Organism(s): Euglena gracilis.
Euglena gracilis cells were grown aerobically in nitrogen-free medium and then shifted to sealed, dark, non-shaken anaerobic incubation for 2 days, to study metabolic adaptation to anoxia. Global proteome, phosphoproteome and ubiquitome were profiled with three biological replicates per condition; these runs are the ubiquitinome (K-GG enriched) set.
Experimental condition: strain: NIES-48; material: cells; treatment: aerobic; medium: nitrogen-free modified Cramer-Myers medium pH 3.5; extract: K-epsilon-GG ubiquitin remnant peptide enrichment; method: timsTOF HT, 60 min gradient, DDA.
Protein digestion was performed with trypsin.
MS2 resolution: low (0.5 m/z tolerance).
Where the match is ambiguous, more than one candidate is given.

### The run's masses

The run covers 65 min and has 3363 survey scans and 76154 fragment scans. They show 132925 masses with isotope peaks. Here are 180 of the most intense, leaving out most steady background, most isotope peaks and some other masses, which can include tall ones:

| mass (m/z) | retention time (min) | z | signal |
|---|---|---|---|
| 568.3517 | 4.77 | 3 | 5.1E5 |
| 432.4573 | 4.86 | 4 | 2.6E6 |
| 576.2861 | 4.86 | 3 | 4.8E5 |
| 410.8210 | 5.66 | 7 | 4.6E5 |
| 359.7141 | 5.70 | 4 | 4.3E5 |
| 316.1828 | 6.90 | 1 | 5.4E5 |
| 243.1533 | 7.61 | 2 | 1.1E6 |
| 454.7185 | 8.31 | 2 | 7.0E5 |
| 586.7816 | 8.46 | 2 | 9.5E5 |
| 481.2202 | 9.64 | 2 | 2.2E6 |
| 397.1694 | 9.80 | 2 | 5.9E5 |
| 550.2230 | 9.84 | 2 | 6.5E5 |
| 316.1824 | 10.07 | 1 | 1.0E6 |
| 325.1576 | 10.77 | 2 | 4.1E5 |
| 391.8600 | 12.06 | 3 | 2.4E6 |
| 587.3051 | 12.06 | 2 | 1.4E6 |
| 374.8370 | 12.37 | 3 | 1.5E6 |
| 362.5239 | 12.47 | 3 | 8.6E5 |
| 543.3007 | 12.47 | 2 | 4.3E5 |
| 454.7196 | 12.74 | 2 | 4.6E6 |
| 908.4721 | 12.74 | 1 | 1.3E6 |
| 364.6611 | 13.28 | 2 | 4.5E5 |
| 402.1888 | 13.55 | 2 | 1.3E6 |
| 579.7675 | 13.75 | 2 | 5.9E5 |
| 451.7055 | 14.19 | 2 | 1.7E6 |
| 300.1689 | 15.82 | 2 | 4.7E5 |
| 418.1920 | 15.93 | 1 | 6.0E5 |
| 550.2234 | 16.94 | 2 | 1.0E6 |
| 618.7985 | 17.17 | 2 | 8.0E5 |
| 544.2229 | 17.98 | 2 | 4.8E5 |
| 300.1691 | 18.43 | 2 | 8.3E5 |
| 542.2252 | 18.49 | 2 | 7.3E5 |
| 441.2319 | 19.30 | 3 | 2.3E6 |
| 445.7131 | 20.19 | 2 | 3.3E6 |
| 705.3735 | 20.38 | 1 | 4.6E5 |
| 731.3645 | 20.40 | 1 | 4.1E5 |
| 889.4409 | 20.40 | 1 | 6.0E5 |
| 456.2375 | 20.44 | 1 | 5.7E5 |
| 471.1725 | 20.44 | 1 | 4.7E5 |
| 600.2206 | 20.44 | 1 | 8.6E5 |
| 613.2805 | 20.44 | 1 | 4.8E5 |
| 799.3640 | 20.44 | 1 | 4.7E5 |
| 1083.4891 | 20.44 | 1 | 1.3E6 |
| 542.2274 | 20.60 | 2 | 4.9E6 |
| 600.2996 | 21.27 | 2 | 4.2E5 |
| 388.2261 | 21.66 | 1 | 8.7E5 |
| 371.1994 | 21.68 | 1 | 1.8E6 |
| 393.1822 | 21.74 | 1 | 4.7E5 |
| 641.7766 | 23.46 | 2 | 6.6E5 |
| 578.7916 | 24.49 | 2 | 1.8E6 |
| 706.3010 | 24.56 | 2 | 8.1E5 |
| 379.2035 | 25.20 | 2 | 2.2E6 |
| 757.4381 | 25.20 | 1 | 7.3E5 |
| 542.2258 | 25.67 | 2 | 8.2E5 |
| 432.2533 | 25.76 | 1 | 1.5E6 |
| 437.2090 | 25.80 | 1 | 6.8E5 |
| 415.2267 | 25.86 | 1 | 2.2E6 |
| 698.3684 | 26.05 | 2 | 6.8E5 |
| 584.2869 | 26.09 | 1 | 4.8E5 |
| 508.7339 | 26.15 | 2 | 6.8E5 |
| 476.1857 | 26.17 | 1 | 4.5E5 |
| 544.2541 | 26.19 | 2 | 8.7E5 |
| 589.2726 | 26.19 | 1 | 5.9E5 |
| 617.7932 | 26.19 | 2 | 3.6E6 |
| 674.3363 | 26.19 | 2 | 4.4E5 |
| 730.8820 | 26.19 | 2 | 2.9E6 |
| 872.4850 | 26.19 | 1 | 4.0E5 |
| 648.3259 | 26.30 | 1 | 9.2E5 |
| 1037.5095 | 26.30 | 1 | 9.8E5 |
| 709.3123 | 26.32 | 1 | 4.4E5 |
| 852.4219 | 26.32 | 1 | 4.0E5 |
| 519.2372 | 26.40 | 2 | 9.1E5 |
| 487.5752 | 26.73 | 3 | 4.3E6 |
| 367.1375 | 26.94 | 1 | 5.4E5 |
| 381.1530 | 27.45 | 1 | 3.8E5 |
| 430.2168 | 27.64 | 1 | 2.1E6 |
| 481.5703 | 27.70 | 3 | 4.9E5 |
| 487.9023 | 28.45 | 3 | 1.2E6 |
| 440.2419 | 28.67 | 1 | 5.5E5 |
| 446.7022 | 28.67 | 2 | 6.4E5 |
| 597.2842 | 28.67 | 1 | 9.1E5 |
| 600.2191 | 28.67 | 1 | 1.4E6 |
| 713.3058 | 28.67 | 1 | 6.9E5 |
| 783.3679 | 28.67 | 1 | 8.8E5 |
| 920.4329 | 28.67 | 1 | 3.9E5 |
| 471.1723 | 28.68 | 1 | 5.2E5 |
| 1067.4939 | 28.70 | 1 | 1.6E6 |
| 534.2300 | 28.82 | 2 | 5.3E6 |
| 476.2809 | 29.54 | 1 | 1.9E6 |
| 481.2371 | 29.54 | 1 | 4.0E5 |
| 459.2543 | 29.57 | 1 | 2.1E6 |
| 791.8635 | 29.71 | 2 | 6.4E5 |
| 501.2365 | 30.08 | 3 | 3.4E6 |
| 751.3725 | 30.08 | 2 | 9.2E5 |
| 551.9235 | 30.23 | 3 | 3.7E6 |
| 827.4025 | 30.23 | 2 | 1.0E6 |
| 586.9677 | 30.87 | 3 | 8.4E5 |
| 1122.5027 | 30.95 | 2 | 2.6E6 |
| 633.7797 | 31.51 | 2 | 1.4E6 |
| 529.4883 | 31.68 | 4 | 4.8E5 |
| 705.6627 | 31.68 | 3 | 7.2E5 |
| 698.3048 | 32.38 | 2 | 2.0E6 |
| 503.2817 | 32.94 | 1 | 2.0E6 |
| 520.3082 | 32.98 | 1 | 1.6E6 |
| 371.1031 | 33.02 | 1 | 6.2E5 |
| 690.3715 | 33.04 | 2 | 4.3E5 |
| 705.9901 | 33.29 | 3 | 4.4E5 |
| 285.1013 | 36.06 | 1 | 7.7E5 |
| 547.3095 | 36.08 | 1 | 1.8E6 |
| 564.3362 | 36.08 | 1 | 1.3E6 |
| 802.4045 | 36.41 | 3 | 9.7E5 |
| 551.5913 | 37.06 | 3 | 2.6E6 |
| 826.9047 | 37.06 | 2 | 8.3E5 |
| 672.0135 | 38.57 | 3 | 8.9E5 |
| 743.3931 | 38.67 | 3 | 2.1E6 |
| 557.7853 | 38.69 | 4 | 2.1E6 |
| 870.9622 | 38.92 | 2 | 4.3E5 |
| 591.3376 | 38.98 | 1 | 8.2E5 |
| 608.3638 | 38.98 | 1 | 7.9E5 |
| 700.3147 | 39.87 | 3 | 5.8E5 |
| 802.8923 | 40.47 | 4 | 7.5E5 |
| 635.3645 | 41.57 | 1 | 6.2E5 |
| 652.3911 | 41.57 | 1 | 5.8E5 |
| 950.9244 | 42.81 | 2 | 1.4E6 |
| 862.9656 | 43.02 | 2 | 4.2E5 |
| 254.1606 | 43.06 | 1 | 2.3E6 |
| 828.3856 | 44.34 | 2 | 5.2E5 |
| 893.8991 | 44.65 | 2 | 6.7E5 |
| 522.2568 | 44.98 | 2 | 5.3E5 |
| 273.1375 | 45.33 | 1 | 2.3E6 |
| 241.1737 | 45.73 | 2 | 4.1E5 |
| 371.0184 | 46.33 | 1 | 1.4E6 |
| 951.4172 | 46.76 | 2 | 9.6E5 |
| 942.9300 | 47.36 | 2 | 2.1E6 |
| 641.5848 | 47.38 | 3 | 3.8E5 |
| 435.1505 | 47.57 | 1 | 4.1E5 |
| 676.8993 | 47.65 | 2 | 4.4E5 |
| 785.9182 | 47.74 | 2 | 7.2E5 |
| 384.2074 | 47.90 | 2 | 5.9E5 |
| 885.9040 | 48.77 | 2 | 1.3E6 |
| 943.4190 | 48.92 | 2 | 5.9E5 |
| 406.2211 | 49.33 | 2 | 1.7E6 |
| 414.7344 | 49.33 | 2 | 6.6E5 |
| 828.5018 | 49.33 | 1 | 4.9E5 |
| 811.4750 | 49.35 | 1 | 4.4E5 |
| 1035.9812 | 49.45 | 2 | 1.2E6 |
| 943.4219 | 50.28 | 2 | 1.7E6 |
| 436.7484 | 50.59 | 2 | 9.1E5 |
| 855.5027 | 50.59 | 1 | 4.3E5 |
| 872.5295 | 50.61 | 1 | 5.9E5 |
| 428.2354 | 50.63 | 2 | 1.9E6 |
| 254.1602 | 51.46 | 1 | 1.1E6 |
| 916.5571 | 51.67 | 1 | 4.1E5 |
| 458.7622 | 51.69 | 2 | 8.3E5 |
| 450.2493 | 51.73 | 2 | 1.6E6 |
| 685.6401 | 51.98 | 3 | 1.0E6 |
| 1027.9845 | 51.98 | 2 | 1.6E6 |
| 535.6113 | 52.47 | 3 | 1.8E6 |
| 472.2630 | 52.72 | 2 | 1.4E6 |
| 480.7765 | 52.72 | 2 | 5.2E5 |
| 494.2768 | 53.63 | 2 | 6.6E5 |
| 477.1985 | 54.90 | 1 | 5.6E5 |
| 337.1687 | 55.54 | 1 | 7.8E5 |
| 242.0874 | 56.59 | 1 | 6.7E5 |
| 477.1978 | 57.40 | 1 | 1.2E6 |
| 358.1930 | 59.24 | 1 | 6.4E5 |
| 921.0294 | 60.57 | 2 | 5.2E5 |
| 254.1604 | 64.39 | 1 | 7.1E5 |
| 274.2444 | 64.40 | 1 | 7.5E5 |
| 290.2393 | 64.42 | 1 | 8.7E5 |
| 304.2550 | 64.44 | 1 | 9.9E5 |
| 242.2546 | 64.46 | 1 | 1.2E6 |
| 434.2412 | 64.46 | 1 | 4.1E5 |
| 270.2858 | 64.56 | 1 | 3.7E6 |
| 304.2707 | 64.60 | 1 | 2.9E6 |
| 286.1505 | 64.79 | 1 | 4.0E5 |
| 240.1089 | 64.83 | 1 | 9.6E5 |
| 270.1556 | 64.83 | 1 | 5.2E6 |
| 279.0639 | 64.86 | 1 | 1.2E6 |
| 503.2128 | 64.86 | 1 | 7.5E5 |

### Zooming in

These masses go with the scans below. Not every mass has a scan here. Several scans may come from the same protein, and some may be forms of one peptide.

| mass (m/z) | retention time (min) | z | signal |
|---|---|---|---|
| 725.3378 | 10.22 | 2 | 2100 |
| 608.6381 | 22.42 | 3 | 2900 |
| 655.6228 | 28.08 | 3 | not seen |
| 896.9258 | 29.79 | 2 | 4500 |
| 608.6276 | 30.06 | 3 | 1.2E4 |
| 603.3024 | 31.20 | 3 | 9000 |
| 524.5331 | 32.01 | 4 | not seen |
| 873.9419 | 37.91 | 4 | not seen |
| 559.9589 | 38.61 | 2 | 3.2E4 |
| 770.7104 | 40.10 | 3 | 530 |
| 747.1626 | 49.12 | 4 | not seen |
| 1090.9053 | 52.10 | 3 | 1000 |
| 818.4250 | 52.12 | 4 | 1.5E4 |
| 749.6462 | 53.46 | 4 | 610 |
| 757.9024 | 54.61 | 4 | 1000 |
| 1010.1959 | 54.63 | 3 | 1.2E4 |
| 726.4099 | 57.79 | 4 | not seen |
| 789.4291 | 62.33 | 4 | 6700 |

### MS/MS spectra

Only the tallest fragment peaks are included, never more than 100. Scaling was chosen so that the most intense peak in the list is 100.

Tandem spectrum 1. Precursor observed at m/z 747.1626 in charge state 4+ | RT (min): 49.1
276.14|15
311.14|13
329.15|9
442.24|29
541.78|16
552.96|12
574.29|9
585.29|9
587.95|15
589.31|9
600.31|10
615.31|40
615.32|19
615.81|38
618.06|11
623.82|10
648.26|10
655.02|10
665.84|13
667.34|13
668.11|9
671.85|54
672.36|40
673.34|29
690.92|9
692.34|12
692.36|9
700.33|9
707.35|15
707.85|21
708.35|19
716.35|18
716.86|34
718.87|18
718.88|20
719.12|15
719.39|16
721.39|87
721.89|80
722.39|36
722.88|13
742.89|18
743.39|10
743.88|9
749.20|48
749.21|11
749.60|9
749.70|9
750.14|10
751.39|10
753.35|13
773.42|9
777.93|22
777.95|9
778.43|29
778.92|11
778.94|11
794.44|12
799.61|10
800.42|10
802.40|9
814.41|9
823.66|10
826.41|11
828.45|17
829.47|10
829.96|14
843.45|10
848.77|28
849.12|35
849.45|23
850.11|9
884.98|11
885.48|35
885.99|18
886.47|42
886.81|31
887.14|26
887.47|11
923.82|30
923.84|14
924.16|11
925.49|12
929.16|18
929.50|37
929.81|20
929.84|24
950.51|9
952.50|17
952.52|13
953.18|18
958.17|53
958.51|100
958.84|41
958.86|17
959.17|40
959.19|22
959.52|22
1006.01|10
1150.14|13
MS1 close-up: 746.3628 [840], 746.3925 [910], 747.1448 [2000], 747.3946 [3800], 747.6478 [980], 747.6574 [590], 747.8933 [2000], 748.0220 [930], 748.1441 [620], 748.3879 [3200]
Fragment assignments:
722.39 → y7
615.31 → y11++
671.85 → y12++
721.39 → y13++
777.93 → y14++
828.45 → y15++
885.48 → y16++
849.12 → y22+++
886.47 → y23+++
929.50 → y24+++
958.17 → y25+++
329.15 → b3
442.24 → b4
589.31 → b5
958.51 → b8
665.84 → b11++
716.86 → b12++
952.52 → b16++
700.33 → b6-NH3
311.14 → b3-H2O or y6++
Suggested sequence: ISQIFKIQEENTIVLFGFRTKFGGGR
Estimated probability: 99%
From: 40S small subunit ribosomal protein eS24 (A0A7L5NWP1, Euglena gracilis)

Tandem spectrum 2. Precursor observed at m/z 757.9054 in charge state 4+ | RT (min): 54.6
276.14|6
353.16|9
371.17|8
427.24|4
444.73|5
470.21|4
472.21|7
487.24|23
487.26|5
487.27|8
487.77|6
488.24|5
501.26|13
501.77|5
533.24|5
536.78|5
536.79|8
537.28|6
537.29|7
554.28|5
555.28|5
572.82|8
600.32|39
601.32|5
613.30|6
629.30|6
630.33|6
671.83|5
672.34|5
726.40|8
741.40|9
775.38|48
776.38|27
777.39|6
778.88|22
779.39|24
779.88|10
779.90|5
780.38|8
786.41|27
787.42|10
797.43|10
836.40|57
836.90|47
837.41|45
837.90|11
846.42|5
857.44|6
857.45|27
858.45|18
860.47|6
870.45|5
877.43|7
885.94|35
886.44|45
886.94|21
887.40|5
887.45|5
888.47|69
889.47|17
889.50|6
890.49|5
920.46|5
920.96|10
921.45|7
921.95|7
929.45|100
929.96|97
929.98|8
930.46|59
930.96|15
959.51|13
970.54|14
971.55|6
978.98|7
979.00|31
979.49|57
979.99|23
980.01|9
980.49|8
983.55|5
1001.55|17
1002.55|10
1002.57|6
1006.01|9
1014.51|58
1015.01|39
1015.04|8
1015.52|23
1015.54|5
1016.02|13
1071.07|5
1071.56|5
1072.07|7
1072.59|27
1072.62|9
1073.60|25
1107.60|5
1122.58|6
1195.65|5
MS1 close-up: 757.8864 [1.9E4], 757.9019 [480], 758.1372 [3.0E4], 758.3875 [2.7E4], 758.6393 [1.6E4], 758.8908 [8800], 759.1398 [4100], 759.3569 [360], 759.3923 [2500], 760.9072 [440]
Fragment assignments:
487.24 → y4
600.32 → y5
786.41 → y6
857.45 → y7
970.54 → y8
1107.60 → y9
779.39 → y13++
836.40 → y14++
885.94 → y15++
929.45 → y16++
979.49 → y17++
1014.51 → y18++
1071.07 → y19++
276.14 → b2
775.38 → b7
888.47 → b8
1001.55 → b9
1072.59 → b10
470.21 → y4-NH3
629.30 → b6-NH3
870.45 → b8-H2O
983.55 → b9-H2O
501.26 → b4-NH3 or b9++
601.32 → y5 M+1
776.38 → b7 M+1
787.42 → y6 M+1
858.45 → y7 M+1
889.47 → b8 M+1
971.55 → y8 M+1
1002.55 → b9 M+1
Suggested sequence: FKEIGAELLAVSVDSQFSHLAWINTPR
Estimated probability: 99%
From: thioredoxin-dependent peroxiredoxin (prx1, W8VZ53, Euglena gracilis)

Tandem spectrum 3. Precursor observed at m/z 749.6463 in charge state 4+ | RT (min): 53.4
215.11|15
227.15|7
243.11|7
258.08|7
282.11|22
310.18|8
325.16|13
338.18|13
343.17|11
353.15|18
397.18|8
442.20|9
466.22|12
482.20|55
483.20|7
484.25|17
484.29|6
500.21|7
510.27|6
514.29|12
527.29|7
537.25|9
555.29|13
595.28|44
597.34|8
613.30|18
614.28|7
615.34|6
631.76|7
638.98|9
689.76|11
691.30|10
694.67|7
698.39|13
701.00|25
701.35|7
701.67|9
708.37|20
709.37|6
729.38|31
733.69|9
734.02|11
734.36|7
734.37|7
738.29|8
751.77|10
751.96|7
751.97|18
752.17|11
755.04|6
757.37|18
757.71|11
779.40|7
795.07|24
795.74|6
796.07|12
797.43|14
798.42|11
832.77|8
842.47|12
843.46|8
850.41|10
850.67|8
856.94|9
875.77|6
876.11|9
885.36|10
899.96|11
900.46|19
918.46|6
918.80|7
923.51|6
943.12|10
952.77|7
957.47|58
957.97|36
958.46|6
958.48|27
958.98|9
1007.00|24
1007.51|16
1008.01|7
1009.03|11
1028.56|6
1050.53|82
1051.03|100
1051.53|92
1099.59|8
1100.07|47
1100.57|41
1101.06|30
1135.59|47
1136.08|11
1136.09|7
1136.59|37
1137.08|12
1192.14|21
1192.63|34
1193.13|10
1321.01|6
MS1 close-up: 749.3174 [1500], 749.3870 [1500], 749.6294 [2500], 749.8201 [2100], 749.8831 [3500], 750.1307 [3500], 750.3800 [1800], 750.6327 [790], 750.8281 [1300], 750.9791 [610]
Fragment assignments:
514.29 → y4
729.38 → y6
842.47 → y7
1028.56 → y8
1099.59 → y9
856.94 → y14++
900.46 → y15++
957.47 → y16++
638.98 → y16+++
1007.00 → y17++
1051.03 → y18++
701.00 → y18+++
1100.07 → y19++
734.02 → y19+++
1135.59 → y20++
757.71 → y20+++
1192.14 → y21++
876.11 → y23+++
500.21 → b5
613.30 → b6
797.43 → b8
597.34 → y5-H2O
282.11 → b3-H2O
353.15 → b4-H2O
482.20 → b5-H2O
595.28 → b6-H2O
708.37 → b7-H2O
779.40 → b8-H2O
215.11 → a2
483.20 → b5-H2O M+1
614.28 → b6 M+1
709.37 → b7-H2O M+1
843.46 → y7 M+1
Suggested sequence: EIGAELLAVSVDSQFSHLAWINTPRNK
Estimated probability: 99%
From: thioredoxin-dependent peroxiredoxin (prx1, W8VZ53, Euglena gracilis)

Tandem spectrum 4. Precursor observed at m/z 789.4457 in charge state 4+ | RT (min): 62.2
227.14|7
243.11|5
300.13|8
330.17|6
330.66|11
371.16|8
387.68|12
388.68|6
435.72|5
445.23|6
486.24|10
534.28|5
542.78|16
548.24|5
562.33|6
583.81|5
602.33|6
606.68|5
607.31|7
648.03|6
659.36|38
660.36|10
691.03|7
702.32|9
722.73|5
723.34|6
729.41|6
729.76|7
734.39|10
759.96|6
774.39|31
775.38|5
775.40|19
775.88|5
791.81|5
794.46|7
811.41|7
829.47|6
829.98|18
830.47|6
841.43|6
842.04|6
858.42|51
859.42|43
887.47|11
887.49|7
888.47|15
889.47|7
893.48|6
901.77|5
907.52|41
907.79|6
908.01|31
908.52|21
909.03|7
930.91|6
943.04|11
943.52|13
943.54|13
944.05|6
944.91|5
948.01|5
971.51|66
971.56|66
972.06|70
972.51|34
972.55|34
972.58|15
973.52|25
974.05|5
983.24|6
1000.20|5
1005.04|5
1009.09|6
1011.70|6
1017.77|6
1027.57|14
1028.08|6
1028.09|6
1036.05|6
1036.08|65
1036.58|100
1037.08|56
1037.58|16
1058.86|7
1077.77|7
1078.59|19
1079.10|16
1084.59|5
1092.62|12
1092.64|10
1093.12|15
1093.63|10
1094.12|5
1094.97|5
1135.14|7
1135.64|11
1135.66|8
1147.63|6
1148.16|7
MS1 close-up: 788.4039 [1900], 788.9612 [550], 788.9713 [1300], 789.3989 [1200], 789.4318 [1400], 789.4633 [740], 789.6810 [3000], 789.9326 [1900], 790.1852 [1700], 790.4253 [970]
Fragment assignments:
602.33 → y5
659.36 → y6
774.39 → y7
387.68 → y7++
887.47 → y8
1147.63 → y10
829.98 → y15++
907.52 → y17++
943.04 → y18++
972.06 → y19++
1036.58 → y20++
1093.12 → y21++
702.32 → b6
858.42 → b8
486.24 → b9++
1084.59 → b10
542.78 → b10++
1078.59 → b21++
1027.57 → y20-NH3++ or y20-H2O++
660.36 → y6 M+1
775.38 → y7 M+1
Suggested sequence: [Gln->pyro-Glu]-QIAKDYGVLIEGAGVALRGLFIIDGEGKLR
Estimated probability: 99%
From: thioredoxin-dependent peroxiredoxin (prx1, W8VZ53, Euglena gracilis)

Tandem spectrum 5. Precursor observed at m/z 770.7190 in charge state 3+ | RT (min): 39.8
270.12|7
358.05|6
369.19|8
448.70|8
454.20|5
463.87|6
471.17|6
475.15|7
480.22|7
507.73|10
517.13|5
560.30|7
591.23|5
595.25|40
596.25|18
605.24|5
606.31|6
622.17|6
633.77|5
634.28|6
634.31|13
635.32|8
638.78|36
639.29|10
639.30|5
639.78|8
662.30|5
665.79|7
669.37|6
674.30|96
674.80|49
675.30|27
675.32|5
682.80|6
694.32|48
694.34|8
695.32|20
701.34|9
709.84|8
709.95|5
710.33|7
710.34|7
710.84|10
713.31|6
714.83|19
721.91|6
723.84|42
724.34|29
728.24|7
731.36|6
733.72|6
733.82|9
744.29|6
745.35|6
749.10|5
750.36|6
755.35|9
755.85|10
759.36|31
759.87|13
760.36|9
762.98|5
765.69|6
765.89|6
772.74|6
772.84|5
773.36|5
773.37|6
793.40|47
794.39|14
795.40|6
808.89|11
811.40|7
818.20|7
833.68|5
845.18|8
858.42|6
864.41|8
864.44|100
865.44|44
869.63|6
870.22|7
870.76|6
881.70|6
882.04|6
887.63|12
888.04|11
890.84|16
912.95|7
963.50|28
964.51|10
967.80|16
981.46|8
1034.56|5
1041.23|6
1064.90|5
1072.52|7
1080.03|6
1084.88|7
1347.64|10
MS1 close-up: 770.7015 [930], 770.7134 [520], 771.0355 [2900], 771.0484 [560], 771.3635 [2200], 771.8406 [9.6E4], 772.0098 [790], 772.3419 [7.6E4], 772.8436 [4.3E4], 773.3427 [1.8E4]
Fragment assignments:
595.25 → y5
694.32 → y6
793.40 → y7
864.44 → y8
963.50 → y9
1034.56 → y10
755.35 → y14++
270.12 → b3
369.19 → b4
634.31 → b6
731.36 → b7
507.73 → b10++
638.78 → b12++
1347.64 → b13
674.30 → b13++
723.84 → b14++
759.36 → b15++
808.89 → b16++
858.42 → b17++
714.83 → b14-H2O++ or y20+++
596.25 → y5 M+1
794.39 → y7 M+1
865.44 → y8 M+1
964.51 → y9 M+1
Suggested sequence: PATVQHPAPDFDAVAVVN[Deamidated]GEFK
Estimated probability: 95%
From: thioredoxin-dependent peroxiredoxin (prx1, W8VZ53, Euglena gracilis)

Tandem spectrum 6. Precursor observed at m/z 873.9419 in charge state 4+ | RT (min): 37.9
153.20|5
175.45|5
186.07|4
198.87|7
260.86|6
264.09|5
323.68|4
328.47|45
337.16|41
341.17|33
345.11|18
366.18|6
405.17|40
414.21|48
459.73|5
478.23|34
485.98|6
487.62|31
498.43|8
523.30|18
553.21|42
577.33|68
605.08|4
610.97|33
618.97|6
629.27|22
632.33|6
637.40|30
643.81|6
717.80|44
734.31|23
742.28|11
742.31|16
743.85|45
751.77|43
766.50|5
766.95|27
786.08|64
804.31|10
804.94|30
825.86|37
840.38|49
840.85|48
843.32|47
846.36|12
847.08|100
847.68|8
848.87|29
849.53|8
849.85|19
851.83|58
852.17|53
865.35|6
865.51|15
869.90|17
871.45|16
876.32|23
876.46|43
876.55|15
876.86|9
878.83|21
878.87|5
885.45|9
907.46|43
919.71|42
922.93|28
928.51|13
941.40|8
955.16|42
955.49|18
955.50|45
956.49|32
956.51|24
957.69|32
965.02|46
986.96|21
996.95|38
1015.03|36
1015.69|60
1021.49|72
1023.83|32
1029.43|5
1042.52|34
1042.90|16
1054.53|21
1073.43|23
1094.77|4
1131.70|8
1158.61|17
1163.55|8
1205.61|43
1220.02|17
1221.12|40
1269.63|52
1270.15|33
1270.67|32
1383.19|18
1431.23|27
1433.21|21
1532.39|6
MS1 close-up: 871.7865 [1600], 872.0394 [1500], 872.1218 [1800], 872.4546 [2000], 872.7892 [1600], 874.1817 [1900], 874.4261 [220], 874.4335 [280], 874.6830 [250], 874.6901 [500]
Fragment assignments: none made
Suggested sequence: no reliable match

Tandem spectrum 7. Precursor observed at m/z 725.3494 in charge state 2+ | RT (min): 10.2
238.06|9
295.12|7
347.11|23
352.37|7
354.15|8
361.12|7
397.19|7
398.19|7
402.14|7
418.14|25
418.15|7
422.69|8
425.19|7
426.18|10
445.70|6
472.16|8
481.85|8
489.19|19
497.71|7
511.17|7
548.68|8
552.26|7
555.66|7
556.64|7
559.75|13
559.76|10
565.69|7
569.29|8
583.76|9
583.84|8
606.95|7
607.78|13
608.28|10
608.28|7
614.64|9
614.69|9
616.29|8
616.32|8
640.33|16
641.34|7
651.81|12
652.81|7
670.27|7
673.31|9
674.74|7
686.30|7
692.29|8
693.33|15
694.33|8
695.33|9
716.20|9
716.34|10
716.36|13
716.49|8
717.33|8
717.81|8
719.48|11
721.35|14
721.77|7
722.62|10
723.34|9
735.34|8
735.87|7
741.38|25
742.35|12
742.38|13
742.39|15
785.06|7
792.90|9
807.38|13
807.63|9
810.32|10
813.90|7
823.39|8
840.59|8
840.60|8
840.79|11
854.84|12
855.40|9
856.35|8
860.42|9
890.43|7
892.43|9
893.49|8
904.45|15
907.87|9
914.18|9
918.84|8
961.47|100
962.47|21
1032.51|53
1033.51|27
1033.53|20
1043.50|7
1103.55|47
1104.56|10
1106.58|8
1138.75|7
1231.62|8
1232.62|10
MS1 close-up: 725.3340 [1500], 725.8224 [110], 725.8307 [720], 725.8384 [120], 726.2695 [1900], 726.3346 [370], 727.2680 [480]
Fragment assignments:
569.29 → y5
640.33 → y6
741.38 → y7
904.45 → y8
961.47 → y9
1032.51 → y10
1103.55 → y11
1231.62 → y12
616.29 → y12++
651.81 → y13++
347.11 → b3
418.14 → b4
489.19 → b5
810.32 → b8
295.12 → y2-NH3
723.34 → y7-H2O
472.16 → b5-NH3
692.29 → b7-NH3
716.36 → prec-H2O++
641.34 → y6 M+1
742.35 → y7 M+1
962.47 → y9 M+1
1104.56 → y11 M+1
Suggested sequence: M[Oxidation]AQAAGYTAVASHR
Estimated probability: 99%
From: phosphopyruvate hydratase (eno02, Q9LEK7, Euglena gracilis)

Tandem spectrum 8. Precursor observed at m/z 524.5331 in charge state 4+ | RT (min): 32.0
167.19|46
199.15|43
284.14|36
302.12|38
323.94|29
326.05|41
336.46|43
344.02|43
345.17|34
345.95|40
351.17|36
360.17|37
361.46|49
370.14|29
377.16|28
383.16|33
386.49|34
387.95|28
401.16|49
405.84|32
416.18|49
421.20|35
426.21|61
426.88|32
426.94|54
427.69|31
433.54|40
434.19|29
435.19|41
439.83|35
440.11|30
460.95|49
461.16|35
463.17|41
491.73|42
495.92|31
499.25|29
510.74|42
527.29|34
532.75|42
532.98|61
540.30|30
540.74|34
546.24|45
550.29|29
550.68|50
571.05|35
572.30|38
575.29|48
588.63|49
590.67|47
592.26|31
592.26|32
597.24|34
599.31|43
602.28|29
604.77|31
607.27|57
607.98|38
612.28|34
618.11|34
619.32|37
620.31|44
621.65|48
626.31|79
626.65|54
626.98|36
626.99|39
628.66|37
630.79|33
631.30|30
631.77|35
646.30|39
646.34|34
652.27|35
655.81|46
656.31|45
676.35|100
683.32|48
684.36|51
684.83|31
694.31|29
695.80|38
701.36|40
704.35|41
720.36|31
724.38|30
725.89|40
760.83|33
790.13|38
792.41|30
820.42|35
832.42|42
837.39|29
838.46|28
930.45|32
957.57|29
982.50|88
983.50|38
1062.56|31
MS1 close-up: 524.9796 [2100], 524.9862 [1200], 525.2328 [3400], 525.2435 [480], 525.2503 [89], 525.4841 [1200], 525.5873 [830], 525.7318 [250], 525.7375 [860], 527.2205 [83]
Fragment assignments: none made
Suggested sequence: none found

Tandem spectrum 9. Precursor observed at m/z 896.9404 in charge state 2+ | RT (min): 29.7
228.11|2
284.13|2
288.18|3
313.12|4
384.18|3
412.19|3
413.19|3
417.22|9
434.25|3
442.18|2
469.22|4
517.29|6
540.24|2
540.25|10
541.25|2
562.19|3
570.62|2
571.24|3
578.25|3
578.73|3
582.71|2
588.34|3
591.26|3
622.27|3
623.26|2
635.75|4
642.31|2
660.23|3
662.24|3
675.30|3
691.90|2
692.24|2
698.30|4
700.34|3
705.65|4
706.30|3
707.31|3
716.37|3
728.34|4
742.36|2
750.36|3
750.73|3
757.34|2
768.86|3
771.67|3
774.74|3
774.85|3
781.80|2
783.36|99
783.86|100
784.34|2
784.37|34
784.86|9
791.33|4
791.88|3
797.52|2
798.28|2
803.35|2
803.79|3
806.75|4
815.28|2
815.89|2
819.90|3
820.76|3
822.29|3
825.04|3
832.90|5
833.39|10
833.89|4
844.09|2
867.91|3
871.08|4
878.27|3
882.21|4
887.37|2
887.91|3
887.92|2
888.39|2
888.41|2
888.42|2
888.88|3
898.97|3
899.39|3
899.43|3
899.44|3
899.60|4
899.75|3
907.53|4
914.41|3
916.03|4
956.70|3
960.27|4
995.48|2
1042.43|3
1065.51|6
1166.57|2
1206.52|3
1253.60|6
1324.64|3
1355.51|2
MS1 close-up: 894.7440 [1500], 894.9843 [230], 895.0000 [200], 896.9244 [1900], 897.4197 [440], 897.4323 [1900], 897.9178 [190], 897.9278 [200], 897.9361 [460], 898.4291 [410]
Fragment assignments:
288.18 → y2
417.22 → y3
716.37 → y6
1065.51 → y9
1166.57 → y10
1253.60 → y11
1324.64 → y12
783.86 → y15++
833.39 → y16++
228.11 → b3
412.19 → b5
469.22 → b6
540.25 → b7
728.34 → b9
914.41 → b11
1206.52 → b13
384.18 → a5
541.25 → b7 M+1
Suggested sequence: GAVPSGASTGEYEAVELR
Estimated probability: 99%
From: phosphopyruvate hydratase (eno02, Q9LEK7, Euglena gracilis)

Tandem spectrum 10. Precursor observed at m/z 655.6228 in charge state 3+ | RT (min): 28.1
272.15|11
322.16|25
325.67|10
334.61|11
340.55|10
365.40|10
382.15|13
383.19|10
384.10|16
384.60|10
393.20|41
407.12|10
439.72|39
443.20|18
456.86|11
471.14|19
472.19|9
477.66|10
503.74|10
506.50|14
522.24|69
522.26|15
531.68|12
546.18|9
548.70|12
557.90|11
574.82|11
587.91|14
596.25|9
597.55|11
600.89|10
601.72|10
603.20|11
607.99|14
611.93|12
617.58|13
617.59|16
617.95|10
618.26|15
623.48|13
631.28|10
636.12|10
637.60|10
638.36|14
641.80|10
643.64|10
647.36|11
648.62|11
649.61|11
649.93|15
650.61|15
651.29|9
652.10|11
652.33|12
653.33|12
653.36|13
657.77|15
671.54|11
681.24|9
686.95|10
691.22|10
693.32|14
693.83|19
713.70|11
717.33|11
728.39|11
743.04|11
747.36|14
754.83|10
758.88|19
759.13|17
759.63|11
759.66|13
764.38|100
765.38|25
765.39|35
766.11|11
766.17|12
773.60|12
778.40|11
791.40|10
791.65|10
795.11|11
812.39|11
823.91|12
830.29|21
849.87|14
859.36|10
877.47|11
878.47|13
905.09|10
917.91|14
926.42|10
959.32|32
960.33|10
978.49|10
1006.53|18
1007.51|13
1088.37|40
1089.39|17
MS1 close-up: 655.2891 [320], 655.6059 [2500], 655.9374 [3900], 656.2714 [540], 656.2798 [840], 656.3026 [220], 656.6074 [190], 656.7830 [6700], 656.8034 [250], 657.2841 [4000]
Fragment assignments:
322.16 → y2
393.20 → y3
522.24 → y4
764.38 → y5
877.47 → y6
439.72 → y6++
1006.53 → y7
503.74 → y7++
791.65 → y12++
384.10 → b3
830.29 → b7
959.32 → b8
1088.37 → b9
747.36 → y5-NH3
765.38 → y5 M+1
960.33 → b8 M+1
1007.51 → y7 M+1
1089.39 → b9 M+1
Suggested sequence: MHDTDTEEEIK[GG]EAFR
Estimated probability: 99%
From: Calmodulin (P11118, Euglena gracilis)

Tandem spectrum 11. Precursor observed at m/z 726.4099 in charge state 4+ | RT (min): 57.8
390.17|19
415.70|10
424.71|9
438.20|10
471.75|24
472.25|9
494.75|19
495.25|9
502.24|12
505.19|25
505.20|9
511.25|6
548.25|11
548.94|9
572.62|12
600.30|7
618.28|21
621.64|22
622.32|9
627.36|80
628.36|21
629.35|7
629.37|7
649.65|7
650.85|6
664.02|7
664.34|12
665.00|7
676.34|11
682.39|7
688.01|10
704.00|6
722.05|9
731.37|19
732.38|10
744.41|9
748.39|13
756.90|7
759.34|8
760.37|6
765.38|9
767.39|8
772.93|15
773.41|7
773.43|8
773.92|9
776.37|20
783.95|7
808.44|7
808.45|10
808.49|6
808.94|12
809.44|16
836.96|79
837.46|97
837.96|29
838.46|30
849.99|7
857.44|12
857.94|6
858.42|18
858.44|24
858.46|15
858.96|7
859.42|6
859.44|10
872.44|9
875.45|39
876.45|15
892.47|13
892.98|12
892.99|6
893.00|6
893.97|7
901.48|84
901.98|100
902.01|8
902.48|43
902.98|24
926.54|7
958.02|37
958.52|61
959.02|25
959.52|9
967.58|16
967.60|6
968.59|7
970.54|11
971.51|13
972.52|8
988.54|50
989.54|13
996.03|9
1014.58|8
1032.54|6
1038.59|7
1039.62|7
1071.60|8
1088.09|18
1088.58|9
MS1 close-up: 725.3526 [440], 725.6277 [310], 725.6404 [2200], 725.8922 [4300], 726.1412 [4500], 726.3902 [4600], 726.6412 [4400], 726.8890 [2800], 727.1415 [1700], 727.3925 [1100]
Fragment assignments:
390.17 → y4
505.19 → y5
618.28 → y6
731.37 → y7
744.41 → y14++
772.93 → y15++
808.45 → y16++
837.46 → y17++
901.98 → y18++
958.52 → y19++
1014.58 → y20++
776.37 → b7
875.45 → b8
438.20 → b8++
988.54 → b9
494.75 → b9++
849.99 → b17++
600.30 → y6-H2O
759.34 → b7-NH3
970.54 → b9-H2O
971.51 → b9-NH3
732.38 → y7 M+1
876.45 → b8 M+1
972.52 → b9-NH3 M+1
989.54 → b9 M+1
Suggested sequence: QIAKDYGVLIEGAGVALRGLFIIDGEGK
Estimated probability: 99%
From: thioredoxin-dependent peroxiredoxin (prx1, W8VZ53, Euglena gracilis)

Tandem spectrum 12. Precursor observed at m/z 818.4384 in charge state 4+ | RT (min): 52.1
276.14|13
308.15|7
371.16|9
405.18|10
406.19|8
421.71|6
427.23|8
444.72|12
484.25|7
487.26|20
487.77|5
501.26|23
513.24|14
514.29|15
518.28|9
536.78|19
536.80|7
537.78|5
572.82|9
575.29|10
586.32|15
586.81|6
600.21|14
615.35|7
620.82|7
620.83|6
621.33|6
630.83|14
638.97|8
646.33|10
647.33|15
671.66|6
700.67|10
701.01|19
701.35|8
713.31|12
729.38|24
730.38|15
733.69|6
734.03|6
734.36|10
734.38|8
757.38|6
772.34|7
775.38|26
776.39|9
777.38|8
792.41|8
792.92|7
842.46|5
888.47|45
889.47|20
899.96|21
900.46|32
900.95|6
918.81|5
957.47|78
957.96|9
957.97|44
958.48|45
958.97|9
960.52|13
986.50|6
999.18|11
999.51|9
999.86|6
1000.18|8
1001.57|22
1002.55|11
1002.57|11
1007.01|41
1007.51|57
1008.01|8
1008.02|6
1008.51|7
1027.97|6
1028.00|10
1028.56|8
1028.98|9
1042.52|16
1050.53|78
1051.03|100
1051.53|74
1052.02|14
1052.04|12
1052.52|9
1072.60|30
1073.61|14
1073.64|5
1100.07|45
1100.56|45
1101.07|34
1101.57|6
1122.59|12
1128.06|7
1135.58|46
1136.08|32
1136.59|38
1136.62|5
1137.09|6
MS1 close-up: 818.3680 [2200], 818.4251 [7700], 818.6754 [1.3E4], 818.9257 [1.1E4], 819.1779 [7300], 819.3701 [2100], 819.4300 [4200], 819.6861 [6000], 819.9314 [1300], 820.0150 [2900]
Compared with scan 2, this peptide measures about 242.13 Da heavier. Shared peaks include that scan's b2, b7, b8, b9 and b10. Shifted by that mass, divided by the ion's charge: scan 2's y4 to 729.38 (y6 here), y5 to 842.46 (y7 here), y6 to 1028.56 (y8 here), y13++ to 900.46 (y15++ here), y14++ to 957.47 (y16++ here).
Fragment assignments:
514.29 → y4
615.35 → y5
308.15 → y5++
729.38 → y6
842.46 → y7
421.71 → y7++
1028.56 → y8
792.41 → y13++
900.46 → y15++
957.47 → y16++
638.97 → y16+++
1007.51 → y17++
1051.03 → y18++
701.01 → y18+++
1100.56 → y19++
1135.58 → y20++
999.51 → y27+++
276.14 → b2
405.18 → b3
518.28 → b4
575.29 → b5
646.33 → b6
775.38 → b7
888.47 → b8
444.72 → b8++
1001.57 → b9
1072.60 → b10
536.78 → b10++
586.32 → b11++
1122.59 → b21++
501.26 → b4-NH3 or b9++
730.38 → y6 M+1
776.39 → b7 M+1
889.47 → b8 M+1
1002.55 → b9 M+1
1073.61 → b10 M+1
Suggested sequence: FKEIGAELLAVSVDSQFSHLAWINTPRNK
Estimated probability: 99%
From: thioredoxin-dependent peroxiredoxin (prx1, W8VZ53, Euglena gracilis)

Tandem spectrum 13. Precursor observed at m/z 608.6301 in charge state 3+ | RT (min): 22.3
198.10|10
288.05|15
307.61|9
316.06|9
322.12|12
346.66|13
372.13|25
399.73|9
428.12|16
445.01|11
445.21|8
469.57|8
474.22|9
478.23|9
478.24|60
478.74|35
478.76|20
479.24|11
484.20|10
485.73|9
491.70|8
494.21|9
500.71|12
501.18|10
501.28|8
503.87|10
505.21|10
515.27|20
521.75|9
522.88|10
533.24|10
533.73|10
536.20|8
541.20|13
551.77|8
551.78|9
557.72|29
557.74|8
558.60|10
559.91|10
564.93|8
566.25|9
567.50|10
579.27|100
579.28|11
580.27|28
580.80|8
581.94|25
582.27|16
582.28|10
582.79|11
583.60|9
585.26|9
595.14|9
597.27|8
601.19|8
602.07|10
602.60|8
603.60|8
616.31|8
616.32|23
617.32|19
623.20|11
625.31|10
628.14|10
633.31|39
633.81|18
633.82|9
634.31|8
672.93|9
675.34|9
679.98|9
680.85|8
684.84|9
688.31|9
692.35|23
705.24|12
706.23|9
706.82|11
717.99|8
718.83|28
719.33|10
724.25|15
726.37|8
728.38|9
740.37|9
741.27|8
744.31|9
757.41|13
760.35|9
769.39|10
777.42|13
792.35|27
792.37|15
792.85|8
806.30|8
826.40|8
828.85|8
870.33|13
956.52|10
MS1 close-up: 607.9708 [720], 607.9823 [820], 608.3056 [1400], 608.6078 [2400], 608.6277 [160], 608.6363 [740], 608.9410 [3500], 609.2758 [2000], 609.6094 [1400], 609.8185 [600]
Fragment assignments:
322.12 → y2
579.27 → y5
692.35 → y6
633.31 → y10++
740.37 → y12++
826.40 → y14++
288.05 → b3
557.74 → b10-H2O++
Suggested sequence: DGDGTITTK[GG]ELGTVM[Oxidation]R
Estimated probability: 99%
From: Calmodulin (P11118, Euglena gracilis)

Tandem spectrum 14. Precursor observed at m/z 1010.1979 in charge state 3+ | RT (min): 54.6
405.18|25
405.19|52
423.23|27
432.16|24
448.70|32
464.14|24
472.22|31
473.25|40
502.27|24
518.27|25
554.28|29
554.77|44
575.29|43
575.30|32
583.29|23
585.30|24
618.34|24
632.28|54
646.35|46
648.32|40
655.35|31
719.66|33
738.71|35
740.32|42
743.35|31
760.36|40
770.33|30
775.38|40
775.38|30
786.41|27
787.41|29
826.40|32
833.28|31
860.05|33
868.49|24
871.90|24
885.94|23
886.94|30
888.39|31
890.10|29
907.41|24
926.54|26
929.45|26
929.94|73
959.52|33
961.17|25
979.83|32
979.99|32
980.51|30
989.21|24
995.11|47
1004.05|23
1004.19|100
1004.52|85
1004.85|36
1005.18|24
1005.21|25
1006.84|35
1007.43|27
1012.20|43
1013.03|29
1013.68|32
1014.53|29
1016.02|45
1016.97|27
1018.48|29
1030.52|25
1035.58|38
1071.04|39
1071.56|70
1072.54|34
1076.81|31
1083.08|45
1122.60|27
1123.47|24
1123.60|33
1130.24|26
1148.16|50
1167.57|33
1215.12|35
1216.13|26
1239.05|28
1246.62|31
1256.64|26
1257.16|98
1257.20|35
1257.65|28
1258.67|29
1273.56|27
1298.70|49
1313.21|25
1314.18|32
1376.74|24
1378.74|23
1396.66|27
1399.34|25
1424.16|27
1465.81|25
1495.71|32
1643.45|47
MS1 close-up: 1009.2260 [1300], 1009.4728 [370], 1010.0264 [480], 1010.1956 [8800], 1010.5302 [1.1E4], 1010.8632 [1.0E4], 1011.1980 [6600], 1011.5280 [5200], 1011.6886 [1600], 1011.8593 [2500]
Same neutral mass as scan 2, in a different charge state and at about the same time. The peaks in common include scan 2's b7, b8, y6, y15++, y16++ and y19++.
Fragment assignments:
786.41 → y6
554.28 → y9++
885.94 → y15++
929.94 → y16++
1071.04 → y19++
1256.64 → y23++
405.19 → b3
518.27 → b4
575.29 → b5
646.35 → b6
775.38 → b7
888.39 → b8
1258.67 → b12
1030.52 → b19++
1215.12 → b22++
583.29 → y5-NH3
618.34 → a6
1004.19 → prec-H2O+++
Suggested sequence: FKEIGAELLAVSVDSQFSHLAWINTPR
Estimated probability: 99%
From: thioredoxin-dependent peroxiredoxin (prx1, W8VZ53, Euglena gracilis)

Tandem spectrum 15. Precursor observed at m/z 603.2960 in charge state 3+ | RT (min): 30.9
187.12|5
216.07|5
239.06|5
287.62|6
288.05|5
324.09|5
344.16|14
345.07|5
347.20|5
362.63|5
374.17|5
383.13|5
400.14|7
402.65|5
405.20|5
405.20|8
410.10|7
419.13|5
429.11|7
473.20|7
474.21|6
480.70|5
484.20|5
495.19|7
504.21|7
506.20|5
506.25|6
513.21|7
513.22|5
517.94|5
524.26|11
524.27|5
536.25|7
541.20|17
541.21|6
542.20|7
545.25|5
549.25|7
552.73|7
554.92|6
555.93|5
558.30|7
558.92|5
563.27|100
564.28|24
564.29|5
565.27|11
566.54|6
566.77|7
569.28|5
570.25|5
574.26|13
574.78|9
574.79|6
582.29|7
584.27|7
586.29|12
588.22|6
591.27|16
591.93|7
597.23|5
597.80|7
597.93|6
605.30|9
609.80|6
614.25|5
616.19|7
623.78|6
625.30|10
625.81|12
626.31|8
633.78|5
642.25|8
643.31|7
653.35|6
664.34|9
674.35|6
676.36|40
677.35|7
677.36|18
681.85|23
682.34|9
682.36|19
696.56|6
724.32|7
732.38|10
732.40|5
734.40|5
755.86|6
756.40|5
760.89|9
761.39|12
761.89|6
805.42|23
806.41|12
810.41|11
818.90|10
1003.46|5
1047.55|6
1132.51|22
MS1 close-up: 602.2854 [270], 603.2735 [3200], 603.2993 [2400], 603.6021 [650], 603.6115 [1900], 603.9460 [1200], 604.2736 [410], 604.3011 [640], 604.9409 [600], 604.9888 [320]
Relative to scan 13, this peptide measures about 16.00 Da lighter. Recurring here: scan 13's b3. Moved by the same mass, divided by the ion's charge: scan 13's y5 to 563.27, y6 to 676.36, y12++ to 732.38.
Fragment assignments:
405.20 → y3
506.25 → y4
563.27 → y5
676.36 → y6
805.42 → y7
1047.55 → y8
524.26 → y8++
574.78 → y9++
625.81 → y10++
681.85 → y11++
732.38 → y12++
760.89 → y13++
818.90 → y14++
288.05 → b3
1003.46 → b9
1132.51 → b10
545.25 → y5-H2O
541.20 → b6-H2O
642.25 → b7-H2O
564.28 → y5 M+1
677.35 → y6 M+1
806.41 → y7 M+1
Suggested sequence: DGDGTITTK[GG]ELGTVMR
Estimated probability: 99%
From: Calmodulin (P11118, Euglena gracilis)

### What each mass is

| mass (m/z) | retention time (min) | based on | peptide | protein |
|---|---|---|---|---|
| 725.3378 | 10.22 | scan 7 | M[Oxidation]AQAAGYTAVASHR | eno02 |
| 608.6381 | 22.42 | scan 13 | DGDGTITTK[GG]ELGTVM[Oxidation]R | Calmodulin (P11118) |
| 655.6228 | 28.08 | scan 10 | MHDTDTEEEIK[GG]EAFR | Calmodulin (P11118) |
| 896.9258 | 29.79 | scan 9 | GAVPSGASTGEYEAVELR | eno02 |
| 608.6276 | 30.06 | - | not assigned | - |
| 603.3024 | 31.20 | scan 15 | DGDGTITTK[GG]ELGTVMR | Calmodulin (P11118) |
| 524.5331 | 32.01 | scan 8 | not assigned | - |
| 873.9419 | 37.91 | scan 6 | not assigned | - |
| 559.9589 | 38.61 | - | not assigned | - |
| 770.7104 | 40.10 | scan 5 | PATVQHPAPDFDAVAVVN[Deamidated]GEFK | prx1 |
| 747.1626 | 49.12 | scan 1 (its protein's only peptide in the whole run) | ISQIFKIQEENTIVLFGFRTKFGGGR | 40S small subunit ribosomal protein eS24 (A0A7L5NWP1) (rests on one peptide) |
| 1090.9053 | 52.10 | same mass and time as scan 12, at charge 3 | FKEIGAELLAVSVDSQFSHLAWINTPRNK | prx1 |
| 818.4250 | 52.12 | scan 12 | FKEIGAELLAVSVDSQFSHLAWINTPRNK | prx1 |
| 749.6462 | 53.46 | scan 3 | EIGAELLAVSVDSQFSHLAWINTPRNK | prx1 |
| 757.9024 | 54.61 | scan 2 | FKEIGAELLAVSVDSQFSHLAWINTPR | prx1 |
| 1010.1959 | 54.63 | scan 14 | FKEIGAELLAVSVDSQFSHLAWINTPR | prx1 |
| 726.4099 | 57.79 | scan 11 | QIAKDYGVLIEGAGVALRGLFIIDGEGK | prx1 |
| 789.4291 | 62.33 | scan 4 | [Gln->pyro-Glu]-QIAKDYGVLIEGAGVALRGLFIIDGEGKLR | prx1 |

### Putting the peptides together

- Scans 2, 3, 4, 5, 11, 12 and 14: 6 peptides of thioredoxin-dependent peroxiredoxin (prx1, W8VZ53, Euglena gracilis). These scans cover residues 2-23, 62-90 and 107-136 of its 195 residues.
- Scans 7 and 9: 2 peptides of phosphopyruvate hydratase (eno02, Q9LEK7, Euglena gracilis). These scans cover residues 35-52 and 360-373 of its 431 residues.
- Scans 10, 13 and 15: 2 peptides of Calmodulin (P11118, Euglena gracilis). These scans cover residues 23-38 and 77-91 of its 149 residues.